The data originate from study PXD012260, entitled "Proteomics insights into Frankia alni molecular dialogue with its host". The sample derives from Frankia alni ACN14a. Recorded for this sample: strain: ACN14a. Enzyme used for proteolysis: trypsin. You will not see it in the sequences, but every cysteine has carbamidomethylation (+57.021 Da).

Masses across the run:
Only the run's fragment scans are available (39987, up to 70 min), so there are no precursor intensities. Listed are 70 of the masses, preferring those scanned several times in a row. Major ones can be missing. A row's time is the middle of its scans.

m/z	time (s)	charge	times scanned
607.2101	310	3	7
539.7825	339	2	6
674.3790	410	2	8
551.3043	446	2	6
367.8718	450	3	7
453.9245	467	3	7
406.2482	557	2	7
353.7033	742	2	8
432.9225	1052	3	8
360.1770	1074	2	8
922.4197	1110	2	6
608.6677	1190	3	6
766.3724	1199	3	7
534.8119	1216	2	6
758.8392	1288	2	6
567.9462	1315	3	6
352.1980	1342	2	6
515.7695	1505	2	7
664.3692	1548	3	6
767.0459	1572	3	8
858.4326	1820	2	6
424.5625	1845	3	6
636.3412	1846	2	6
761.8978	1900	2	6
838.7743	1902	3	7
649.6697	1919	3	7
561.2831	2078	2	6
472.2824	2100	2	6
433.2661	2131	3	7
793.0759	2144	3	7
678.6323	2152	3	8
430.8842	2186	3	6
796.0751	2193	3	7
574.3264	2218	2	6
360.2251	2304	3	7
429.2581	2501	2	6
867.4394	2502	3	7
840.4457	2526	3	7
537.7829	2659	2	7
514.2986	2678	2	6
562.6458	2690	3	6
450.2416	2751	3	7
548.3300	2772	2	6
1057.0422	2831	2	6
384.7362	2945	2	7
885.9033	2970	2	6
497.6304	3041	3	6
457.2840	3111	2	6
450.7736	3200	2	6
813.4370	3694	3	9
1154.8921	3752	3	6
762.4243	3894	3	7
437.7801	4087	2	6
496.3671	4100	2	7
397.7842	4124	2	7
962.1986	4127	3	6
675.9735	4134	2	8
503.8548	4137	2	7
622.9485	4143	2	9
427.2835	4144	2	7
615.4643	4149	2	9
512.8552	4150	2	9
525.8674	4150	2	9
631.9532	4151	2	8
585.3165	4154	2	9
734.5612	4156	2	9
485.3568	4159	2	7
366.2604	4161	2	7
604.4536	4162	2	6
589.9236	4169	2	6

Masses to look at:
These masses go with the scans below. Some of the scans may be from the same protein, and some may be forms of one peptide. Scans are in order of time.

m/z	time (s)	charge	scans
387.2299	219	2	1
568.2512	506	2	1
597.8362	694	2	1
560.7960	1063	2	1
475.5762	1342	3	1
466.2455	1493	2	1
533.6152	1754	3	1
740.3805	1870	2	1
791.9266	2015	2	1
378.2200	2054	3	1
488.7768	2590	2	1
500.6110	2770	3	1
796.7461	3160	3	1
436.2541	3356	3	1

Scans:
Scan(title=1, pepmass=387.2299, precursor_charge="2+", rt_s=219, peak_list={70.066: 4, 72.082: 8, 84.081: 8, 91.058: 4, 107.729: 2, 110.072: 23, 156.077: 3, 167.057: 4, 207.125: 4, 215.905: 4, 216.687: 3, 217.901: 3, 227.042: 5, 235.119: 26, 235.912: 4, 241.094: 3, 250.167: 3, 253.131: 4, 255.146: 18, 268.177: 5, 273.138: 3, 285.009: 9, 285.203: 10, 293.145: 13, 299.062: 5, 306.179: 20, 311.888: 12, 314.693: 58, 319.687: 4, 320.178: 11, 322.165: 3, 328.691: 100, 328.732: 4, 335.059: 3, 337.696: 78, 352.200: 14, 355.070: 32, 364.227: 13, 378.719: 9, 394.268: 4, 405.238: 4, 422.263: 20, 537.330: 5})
Top hit: unassigned

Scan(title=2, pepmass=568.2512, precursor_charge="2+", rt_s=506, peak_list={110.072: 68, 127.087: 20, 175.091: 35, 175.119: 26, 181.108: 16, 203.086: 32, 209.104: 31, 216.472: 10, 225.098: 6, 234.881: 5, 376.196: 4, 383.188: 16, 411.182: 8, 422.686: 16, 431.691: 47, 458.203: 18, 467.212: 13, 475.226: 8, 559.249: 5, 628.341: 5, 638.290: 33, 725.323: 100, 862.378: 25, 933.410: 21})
Top hit: AMAHSYGNER (very strong)
Ion assignments: y6 at 725.32; H immonium at 110.07; y7^2 at 431.69; a2 at 175.09; y5 at 638.29; b2 at 203.09; int(AH) at 209.10; y1 at 175.12; y7 at 862.38; y8 at 933.41; y4-NH3 at 458.20; y7-H2O^2 at 422.69; int(AH-CO) at 181.11; a4 at 383.19; y8^2 at 467.21; y4 at 475.23; b4 at 411.18; int(HS) at 225.10; parent-H2O^2 at 559.25

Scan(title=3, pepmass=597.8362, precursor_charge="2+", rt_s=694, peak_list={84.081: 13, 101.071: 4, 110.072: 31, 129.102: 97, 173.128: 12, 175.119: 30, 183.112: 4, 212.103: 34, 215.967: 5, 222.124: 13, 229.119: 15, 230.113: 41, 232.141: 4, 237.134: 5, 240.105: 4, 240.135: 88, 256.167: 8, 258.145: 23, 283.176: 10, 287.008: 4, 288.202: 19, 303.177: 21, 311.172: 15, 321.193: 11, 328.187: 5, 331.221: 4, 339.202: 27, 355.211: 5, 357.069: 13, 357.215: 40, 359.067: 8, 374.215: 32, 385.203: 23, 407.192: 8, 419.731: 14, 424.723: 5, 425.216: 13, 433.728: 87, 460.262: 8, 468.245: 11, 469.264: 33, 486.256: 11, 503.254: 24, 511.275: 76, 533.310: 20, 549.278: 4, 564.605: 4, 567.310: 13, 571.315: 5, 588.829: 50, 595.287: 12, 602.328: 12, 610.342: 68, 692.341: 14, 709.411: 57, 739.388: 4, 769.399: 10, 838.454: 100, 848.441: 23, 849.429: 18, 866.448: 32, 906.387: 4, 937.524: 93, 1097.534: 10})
Top hit: EKVEVVHAAGR (very strong)
Ion assignments: y8 at 838.45; y9 at 937.52; b2-H2O at 240.14; y5 at 511.28; y6 at 610.34; y7 at 709.41; parent-H2O^2 at 588.83; b3 at 357.22; y9^2 at 469.26; y4 at 374.22; H immonium at 110.07; y1 at 175.12; b3-H2O at 339.20; b2 at 258.15; y3 at 303.18; y10^2 at 533.31; int(VE) at 229.12; y8^2 at 419.73; b5-H2O at 567.31; K-NH3 immonium at 84.08; b4-H2O at 468.25; b4 at 486.26; y9-H2O^2 at 460.26; y7^2 at 355.21; int(VEV) at 328.19; int(VH) at 237.13; y2 at 232.14

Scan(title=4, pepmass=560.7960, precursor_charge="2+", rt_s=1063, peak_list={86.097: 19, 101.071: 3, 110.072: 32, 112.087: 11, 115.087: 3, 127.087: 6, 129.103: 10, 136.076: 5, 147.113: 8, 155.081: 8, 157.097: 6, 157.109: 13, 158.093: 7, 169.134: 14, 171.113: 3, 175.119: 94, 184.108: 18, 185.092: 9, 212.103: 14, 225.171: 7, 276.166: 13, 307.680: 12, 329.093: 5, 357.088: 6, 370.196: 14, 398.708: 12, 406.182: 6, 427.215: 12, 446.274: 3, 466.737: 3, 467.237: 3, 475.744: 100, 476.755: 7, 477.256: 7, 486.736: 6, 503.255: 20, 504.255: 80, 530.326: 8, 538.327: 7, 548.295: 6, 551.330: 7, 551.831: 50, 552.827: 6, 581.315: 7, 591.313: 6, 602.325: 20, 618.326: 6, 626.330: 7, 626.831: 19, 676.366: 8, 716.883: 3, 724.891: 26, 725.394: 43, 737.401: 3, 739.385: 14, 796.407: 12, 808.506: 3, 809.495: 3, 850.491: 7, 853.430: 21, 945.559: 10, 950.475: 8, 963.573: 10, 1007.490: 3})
Top hit: LGPGGHVNVDR (very strong)
Ion assignments: y9^2 at 475.74; y1 at 175.12; y10^2 at 504.26; H immonium at 110.07; y8 at 853.43; y5 at 602.33; y4 at 503.26; L/I immonium at 86.10; y6^2 at 370.20; y6 at 739.39; int(GPG) at 212.10; y1-H2O at 157.11; y7 at 796.41; y7^2 at 398.71; y8^2 at 427.22; R-NH3 immonium at 112.09; y9 at 950.48; int(GP) at 155.08; y1-NH3 at 158.09; int(GP-CO) at 127.09; b2 at 171.11; y9-H2O^2 13C at 467.24; y9-H2O^2 at 466.74
Likely interfering peptide: RILGVPATHR, 2+, precursor 560.34. Ions: y5 at 581.32; y7 at 737.40; b8 at 808.51; y8 at 850.49; b9 at 945.56; y9 at 963.57

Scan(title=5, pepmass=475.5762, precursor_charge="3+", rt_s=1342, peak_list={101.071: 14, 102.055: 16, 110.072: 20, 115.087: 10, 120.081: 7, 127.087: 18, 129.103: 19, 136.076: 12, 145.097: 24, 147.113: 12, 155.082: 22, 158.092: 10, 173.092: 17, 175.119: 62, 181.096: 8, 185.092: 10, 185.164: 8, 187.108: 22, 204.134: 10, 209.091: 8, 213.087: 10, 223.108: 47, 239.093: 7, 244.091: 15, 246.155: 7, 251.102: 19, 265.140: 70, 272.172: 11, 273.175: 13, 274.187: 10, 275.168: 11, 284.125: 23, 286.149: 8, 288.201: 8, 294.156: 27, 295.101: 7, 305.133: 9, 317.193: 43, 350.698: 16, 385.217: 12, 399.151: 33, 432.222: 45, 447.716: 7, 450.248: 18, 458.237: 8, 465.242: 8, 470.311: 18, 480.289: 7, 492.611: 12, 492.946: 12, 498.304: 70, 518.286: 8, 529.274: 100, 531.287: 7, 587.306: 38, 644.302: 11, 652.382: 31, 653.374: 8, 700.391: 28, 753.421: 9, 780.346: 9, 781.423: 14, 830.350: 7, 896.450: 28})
Top hit: ERVLPGEDPDAAR (very strong)
Ion assignments: y5 at 529.27; y5^2 at 265.14; b4 at 498.30; y1 at 175.12; y4 at 432.22; y3 at 317.19; int(PGED) at 399.15; b6 at 652.38; b8 at 896.45; int(PGE) at 284.13; int(PG) at 155.08; int(PG-CO) at 127.09; a4 at 470.31; a1 at 102.06; b7 at 781.42; b3 at 385.22; y6 at 644.30; y1-NH3 at 158.09; int(DP-CO) at 185.09; int(DP) at 213.09; a7 at 753.42; b2 at 286.15; b4-H2O at 480.29; y2 at 246.16

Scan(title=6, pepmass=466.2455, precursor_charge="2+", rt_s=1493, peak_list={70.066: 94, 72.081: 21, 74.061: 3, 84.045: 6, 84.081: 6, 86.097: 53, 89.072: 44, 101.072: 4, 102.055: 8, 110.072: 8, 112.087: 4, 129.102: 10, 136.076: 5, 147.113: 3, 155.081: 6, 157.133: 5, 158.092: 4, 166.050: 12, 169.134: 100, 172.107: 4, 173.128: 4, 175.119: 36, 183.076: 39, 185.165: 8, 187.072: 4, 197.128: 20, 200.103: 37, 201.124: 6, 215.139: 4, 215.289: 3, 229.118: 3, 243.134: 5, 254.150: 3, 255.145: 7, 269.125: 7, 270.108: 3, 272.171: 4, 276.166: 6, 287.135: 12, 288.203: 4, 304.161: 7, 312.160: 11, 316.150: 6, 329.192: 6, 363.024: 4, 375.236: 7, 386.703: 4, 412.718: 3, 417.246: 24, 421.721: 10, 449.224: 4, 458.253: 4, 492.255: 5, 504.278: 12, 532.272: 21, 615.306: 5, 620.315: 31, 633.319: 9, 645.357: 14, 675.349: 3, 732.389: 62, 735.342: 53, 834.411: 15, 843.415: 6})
Top hit: AQSLDIER (very strong)
Ion assignments: y6 at 732.39; L/I immonium at 86.10; b2-NH3 at 183.08; b2 at 200.10; y1 at 175.12; y3 at 417.25; y4 at 532.27; y5 at 645.36; b3 at 287.14; y7-H2O^2 at 421.72; E immonium at 102.06; b3-H2O at 269.13; y2 at 304.16; E-H2O immonium at 84.05; y7-NH3 at 843.42; int(SLD) at 316.15; Q immonium at 101.07; a2 at 172.11; R-NH3 immonium at 112.09; y1-NH3 at 158.09; b3-NH3 at 270.11

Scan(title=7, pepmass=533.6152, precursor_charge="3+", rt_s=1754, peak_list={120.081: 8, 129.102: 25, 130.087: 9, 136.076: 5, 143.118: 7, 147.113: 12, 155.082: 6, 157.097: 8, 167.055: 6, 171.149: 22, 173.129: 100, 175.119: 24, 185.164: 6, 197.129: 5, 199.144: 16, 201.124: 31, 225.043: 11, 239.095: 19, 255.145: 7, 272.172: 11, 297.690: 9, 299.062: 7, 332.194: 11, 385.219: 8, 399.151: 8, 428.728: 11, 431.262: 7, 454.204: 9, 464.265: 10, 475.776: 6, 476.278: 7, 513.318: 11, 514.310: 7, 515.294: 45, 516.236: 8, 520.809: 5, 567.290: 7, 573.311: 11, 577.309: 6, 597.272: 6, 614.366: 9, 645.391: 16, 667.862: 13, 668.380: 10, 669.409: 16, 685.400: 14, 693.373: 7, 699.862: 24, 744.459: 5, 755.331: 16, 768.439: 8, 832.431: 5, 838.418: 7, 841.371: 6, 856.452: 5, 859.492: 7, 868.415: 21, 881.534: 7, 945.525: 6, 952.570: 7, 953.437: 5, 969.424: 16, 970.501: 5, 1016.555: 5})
Top hit: TVTGSHALM[Oxidation]AVGSVPR (very strong)
Ion assignments: a2 at 173.13; y5 at 515.29; b2 at 201.12; y1 at 175.12; y14^2 at 699.86; y7 at 685.40; y14-CH4SO^2 at 667.86; y2 at 272.17; y7-NH3 at 668.38; y6 at 614.37; y8-CH4SO at 768.44; y2-NH3 at 255.15; y9 at 945.53; y11^2 at 577.31; y10 at 1016.56; y8 at 832.43
Likely interfering peptide: RVEKVEDVLTVGQK, 3+, precursor 533.97. Ions: y1 at 147.11; y3 at 332.19; b3 at 385.22; y4 at 431.26; b4 at 513.32; y6 at 645.39; y7 at 744.46; b7 at 856.45; y8 at 859.49

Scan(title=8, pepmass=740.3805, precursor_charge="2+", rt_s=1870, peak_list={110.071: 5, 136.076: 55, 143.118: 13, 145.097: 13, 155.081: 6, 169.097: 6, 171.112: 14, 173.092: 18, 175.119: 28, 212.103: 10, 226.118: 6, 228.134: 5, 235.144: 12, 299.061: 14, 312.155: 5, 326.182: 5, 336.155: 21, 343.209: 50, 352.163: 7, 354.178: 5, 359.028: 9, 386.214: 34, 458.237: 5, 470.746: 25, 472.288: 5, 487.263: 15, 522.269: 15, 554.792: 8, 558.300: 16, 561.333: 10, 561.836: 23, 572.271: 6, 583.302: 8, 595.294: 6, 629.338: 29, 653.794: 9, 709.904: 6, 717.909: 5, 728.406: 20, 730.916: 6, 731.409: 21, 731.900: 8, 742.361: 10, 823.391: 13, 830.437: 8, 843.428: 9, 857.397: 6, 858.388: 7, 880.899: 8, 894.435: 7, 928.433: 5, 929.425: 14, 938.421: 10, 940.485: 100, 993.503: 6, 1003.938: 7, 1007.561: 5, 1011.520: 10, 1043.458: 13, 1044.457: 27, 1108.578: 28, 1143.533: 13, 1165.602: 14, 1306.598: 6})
Top hit: GLGSGPAPDVAATPGRG (very strong)
Ion assignments: y10 at 940.49; y4 at 386.21; y7 at 629.34; y12 at 1108.58; y10^2 at 470.75; y8 at 728.41; y6 at 558.30; b7-H2O at 522.27; y5 at 487.26; y13 at 1165.60; b2 at 171.11; a2 at 143.12; y11 at 1011.52; y9 at 843.43; y12^2 at 554.79; y13^2 at 583.30; int(GPA) at 226.12; int(GP) at 155.08; b12 at 993.50; int(PA) at 169.10; b3 at 228.13; b5-H2O at 354.18; int(PDV) at 312.16
Likely interfering peptide: TAYVDADFHDPAR, 2+, precursor 739.34. Ions: b2 at 173.09; y1 at 175.12; b3 at 336.16; y3 at 343.21; y4 at 458.24; y5 at 595.29; y6 at 742.36; y8 at 928.43; y9 at 1043.46

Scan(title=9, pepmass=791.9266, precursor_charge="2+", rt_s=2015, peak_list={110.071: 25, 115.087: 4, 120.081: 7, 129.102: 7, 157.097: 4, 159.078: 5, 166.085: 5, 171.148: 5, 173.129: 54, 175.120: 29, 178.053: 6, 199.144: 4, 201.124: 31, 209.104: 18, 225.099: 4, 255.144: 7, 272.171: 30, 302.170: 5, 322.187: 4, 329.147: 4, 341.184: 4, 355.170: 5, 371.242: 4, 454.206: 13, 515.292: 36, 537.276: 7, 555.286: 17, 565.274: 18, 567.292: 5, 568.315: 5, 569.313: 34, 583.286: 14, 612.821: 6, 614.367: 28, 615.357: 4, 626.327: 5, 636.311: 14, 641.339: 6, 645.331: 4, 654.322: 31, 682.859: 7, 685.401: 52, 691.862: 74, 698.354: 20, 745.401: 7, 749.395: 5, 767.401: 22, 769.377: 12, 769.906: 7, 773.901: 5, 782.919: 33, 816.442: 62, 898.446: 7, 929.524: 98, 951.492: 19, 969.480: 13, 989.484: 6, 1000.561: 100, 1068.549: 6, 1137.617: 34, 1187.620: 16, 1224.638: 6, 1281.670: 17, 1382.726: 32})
Relative to scan 7, the neutral mass is about 15.99 Da lighter. The peaks in common include scan 7's b2, y1, y2, y5, y6 and y7. Shifted by that mass, divided by the ion's charge: that scan's y8 to 816.44, y9 to 929.52, y10 to 1000.56, y11^2 to 569.31, y14^2 to 691.86.
Top hit: TVTGSHALMAVGSVPR (strong)
Ion assignments: y10 at 1000.56; y9 at 929.52; y14^2 at 691.86; y8 at 816.44; a2 at 173.13; y7 at 685.40; y5 at 515.29; y11^2 at 569.31; y11 at 1137.62; parent-H2O^2 at 782.92; y14 at 1382.73; b7 at 654.32; b2 at 201.12; y2 at 272.17; y1 at 175.12; y6 at 614.37; H immonium at 110.07; b8 at 767.40; int(HA) at 209.10; b6-H2O at 565.27; y13 at 1281.67; a6 at 555.29; b7-H2O at 636.31; b6 at 583.29; b10 at 969.48; y14-H2O^2 at 682.86; y2-NH3 at 255.14; int(VG-CO) at 129.10; b9 at 898.45; y12^2 at 612.82; y12 at 1224.64; y13^2 at 641.34; b11 at 1068.55; b3 at 302.17; a7 at 626.33; b8-H2O at 749.40; int(TG) at 159.08; int(VG) at 157.10; int(HAL) at 322.19; b4-H2O at 341.18; int(SH) at 225.10; y3 at 371.24

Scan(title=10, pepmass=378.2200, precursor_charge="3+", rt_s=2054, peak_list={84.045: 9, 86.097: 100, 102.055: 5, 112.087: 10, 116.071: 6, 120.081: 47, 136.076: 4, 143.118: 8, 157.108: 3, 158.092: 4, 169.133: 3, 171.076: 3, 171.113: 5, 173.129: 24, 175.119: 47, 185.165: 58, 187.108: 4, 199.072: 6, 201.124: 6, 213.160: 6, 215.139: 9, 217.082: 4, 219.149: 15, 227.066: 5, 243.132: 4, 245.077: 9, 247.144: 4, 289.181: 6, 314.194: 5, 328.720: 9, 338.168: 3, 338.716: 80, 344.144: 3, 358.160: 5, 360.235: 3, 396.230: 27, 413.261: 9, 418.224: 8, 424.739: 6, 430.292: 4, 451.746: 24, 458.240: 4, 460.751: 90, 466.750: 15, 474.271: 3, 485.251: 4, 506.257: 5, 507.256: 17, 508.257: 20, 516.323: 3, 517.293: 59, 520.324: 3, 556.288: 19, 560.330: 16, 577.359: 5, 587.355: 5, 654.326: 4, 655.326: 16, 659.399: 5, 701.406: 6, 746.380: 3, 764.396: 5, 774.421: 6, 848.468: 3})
Top hit: VIEDVFVRR (very strong)
Ion assignments: L/I immonium at 86.10; y7^2 at 460.75; y5^2 at 338.72; y8^2 at 517.29; a2 at 185.17; F immonium at 120.08; y1 at 175.12; y6^2 at 396.23; y7-H2O^2 at 451.75; y4-NH3 at 560.33; int(VF-CO) at 219.15; R-NH3 immonium at 112.09; int(ED) at 245.08; y3-NH3 at 413.26; int(IE-CO) at 215.14; E-H2O immonium at 84.05; y4^2 at 289.18; b2 at 213.16; y6-NH3 at 774.42; int(ED-H2O) at 227.07; E immonium at 102.06; y4 at 577.36; y5-NH3 at 659.40; int(IED) at 358.16; y2-NH3 at 314.19; y3 at 430.29; int(IE) at 243.13; int(VF) at 247.14; int(ED-CO) at 217.08; y1-NH3 at 158.09; int(EDV) at 344.14; y1-H2O at 157.11

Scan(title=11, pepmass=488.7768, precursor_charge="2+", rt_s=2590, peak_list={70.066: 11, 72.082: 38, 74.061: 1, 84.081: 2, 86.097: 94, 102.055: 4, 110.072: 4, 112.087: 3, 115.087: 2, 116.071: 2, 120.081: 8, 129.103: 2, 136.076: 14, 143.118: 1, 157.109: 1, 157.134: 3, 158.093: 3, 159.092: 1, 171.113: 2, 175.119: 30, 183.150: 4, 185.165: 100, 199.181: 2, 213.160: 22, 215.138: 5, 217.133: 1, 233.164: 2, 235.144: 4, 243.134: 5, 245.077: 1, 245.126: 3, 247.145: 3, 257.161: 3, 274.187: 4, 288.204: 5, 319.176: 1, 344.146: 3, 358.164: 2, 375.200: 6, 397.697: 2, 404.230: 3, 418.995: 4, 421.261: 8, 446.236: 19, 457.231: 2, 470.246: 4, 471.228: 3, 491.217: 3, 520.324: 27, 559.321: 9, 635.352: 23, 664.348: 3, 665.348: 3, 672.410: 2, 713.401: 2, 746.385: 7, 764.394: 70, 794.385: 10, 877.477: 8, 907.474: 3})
Compared with scan 10, the neutral mass is about 156.10 Da lighter. Shared peaks include scan 10's b2 and y1. Shifted by that mass: scan 10's y3 to 274.19 (y2 here), y4 to 421.26 (y3 here).
Top hit: VIEDVFVR (very strong)
Ion assignments: a2 at 185.17; L/I immonium at 86.10; y6 at 764.39; V immonium at 72.08; y1 at 175.12; y4 at 520.32; y5 at 635.35; b2 at 213.16; F immonium at 120.08; y3 at 421.26; y7 at 877.48; y6-H2O at 746.39; int(IE-CO) at 215.14; int(IE) at 243.13; E immonium at 102.06; y2 at 274.19; y1-NH3 at 158.09; y2-NH3 at 257.16; y3-NH3 at 404.23; int(EDV) at 344.15; R-NH3 immonium at 112.09; int(EDVF) at 491.22; int(VF) at 247.15; int(IED) at 358.16; b4 at 457.23; int(ED) at 245.08; y1-H2O at 157.11
Likely interfering peptide: YTRPFELLAAER, 3+, precursor 489.26. Ions: y3 at 375.20; y4 at 446.24; y5 at 559.32; b6 at 794.39; b7 at 907.47

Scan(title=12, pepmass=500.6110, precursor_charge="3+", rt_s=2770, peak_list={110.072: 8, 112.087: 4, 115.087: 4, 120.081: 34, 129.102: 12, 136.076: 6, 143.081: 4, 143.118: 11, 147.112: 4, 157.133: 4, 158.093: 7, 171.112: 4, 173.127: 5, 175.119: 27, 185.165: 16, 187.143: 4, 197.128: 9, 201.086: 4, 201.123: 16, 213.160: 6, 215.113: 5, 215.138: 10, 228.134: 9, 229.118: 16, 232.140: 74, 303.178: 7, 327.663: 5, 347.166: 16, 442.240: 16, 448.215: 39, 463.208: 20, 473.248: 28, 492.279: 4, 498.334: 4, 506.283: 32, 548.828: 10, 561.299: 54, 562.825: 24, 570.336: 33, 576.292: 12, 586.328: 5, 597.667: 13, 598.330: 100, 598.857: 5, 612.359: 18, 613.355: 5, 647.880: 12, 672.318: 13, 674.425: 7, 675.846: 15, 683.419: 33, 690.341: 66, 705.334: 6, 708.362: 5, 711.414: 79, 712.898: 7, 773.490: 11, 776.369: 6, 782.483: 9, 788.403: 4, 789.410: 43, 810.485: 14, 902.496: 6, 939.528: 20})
Top hit: RIGDGVIVELTDGR (very strong)
Ion assignments: b6 at 598.33; b7 at 711.41; y2 at 232.14; y6 at 690.34; y5 at 561.30; y7 at 789.41; y4 at 448.22; a7 at 683.42; a6 at 570.34; y1 at 175.12; b9 at 939.53; int(VE-CO) at 201.12; int(VE) at 229.12; int(VI-CO) at 185.17; y3 at 347.17; b4 at 442.24; b8 at 810.49; int(IG-CO) at 143.12; int(LT) at 215.14; int(LT-H2O) at 197.13; a8 at 782.48; y1-NH3 at 158.09; int(VI) at 213.16; y8 at 902.50; y2-NH3 at 215.11; int(LT-CO) at 187.14; int(IG) at 171.11; y9-H2O^2 at 492.28; R-NH3 immonium at 112.09

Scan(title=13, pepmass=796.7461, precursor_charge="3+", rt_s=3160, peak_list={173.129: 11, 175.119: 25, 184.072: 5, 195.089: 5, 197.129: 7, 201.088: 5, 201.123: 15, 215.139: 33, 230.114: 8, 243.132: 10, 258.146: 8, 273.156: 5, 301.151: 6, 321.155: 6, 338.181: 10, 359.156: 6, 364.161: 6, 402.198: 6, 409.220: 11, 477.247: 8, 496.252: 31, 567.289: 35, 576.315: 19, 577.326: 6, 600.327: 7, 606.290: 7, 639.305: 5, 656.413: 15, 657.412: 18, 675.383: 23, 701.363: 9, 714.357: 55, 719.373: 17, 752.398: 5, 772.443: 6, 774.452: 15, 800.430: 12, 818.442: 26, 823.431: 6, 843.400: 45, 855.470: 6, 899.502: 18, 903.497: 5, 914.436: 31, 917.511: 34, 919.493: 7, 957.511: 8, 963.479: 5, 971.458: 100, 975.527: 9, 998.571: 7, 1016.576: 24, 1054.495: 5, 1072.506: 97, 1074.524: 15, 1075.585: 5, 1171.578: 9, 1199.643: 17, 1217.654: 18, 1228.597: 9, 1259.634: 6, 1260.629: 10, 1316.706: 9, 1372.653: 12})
Top hit: EIPEHLVVVGSGVTGAEFASAYR (very strong)
Ion assignments: y9 at 971.46; y10 at 1072.51; y6 at 714.36; y7 at 843.40; y5 at 567.29; b8 at 917.51; a2 at 215.14; y8 at 914.44; y4 at 496.25; b7 at 818.44; y1 at 175.12; b9 at 1016.58; int(PEHLVV) at 675.38; int(PEHLV) at 576.32; b12 at 1217.65; b8-H2O at 899.50; b6 at 719.37; b12-H2O at 1199.64; int(VT) at 201.12; b7-H2O at 800.43; y14 at 1372.65; int(VT-CO) at 173.13; y3 at 409.22; y2 at 338.18; b2 at 243.13; b6-H2O at 701.36; y12 at 1228.60; y11 at 1171.58; int(IPEH) at 477.25; int(TGA) at 230.11; int(GVT) at 258.15; b5 at 606.29; b12-H2O^2 at 600.33; b9-H2O at 998.57; int(VGSG) at 301.15; y2-NH3 at 321.16; int(TGAE) at 359.16; int(PEH) at 364.16; int(AE) at 201.09; y10-H2O at 1054.50

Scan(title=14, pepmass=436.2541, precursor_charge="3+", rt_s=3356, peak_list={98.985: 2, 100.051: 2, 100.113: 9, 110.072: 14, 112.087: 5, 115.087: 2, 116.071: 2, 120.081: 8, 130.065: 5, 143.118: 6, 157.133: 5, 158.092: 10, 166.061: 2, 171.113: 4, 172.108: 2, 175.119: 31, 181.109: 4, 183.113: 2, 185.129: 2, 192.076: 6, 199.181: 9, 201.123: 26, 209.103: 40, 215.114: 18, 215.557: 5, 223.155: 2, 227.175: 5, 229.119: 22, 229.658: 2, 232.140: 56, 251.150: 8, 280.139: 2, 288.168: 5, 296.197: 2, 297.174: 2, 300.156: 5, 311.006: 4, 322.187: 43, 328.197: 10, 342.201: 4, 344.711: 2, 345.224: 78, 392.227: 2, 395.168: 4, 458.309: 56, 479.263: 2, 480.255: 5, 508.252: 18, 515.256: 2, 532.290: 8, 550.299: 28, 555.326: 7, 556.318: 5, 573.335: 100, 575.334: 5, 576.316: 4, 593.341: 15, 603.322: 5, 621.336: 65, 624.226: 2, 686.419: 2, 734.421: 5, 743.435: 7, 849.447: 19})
Top hit: AHLLDALDLLGR (very strong)
Ion assignments: y5 at 573.34; y3 at 345.22; b6 at 621.34; y4 at 458.31; y2 at 232.14; b3 at 322.19; b2 at 209.10; y1 at 175.12; b5 at 550.30; int(LD-CO) at 201.12; int(LD) at 229.12; b8 at 849.45; y2-NH3 at 215.11; a6 at 593.34; H immonium at 110.07; y3-NH3 at 328.20; y1-NH3 at 158.09; int(LL-CO) at 199.18; b5-H2O at 532.29; int(HL) at 251.15; y5-H2O at 555.33; int(LG-CO) at 143.12; int(AL-CO) at 157.13; b6-H2O at 603.32; b7 at 734.42; int(LDA) at 300.16; int(LL) at 227.18; R-NH3 immonium at 112.09; int(LLD) at 342.20; int(LG) at 171.11; a2 at 181.11; int(AL) at 185.13; int(HLLD) at 479.26; int(HL-CO) at 223.16; y4^2 at 229.66; y6 at 686.42

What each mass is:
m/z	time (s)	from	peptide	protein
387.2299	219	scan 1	no label	-
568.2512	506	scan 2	AMAHSYGNER	TetR-family transcriptional regulator (Q0RK86)
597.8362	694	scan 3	EKVEVVHAAGR	NAD(P)H dehydrogenase (quinone) (Q0RRF1)
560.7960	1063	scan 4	LGPGGHVNVDR	NAD(P)H dehydrogenase (quinone) (Q0RRF1)
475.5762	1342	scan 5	ERVLPGEDPDAAR	NAD(P)H dehydrogenase (quinone) (Q0RRF1)
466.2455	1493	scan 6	AQSLDIER	NAD(P)H dehydrogenase (quinone) (Q0RRF1)
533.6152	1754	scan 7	TVTGSHALM[Oxidation]AVGSVPR	NAD(P)H dehydrogenase (quinone) (Q0RRF1)
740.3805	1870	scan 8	GLGSGPAPDVAATPGRG	TetR-family transcriptional regulator (Q0RK86)
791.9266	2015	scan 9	TVTGSHALMAVGSVPR	NAD(P)H dehydrogenase (quinone) (Q0RRF1)
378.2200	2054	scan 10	VIEDVFVRR	NAD(P)H dehydrogenase (quinone) (Q0RRF1)
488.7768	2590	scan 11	VIEDVFVR	NAD(P)H dehydrogenase (quinone) (Q0RRF1)
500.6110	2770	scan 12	RIGDGVIVELTDGR	NAD(P)H dehydrogenase (quinone) (Q0RRF1)
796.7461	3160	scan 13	EIPEHLVVVGSGVTGAEFASAYR	NAD(P)H dehydrogenase (quinone) (Q0RRF1)
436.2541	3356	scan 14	AHLLDALDLLGR	TetR-family transcriptional regulator (Q0RK86)

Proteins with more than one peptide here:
- Scans 2, 8 and 14: 3 peptides of TetR-family transcriptional regulator (FRAAL3428, Q0RK86). These scans cover residues 153-162 and 219-247 of its 247 residues.
- Scans 3, 4, 5, 6, 7, 9, 10, 11, 12 and 13: 9 peptides of NAD(P)H dehydrogenase (quinone) (FRAAL1206, Q0RRF1). These scans cover residues 122-129, 134-144, 196-218, 231-252, 267-296 and 309-319 of its 493 residues.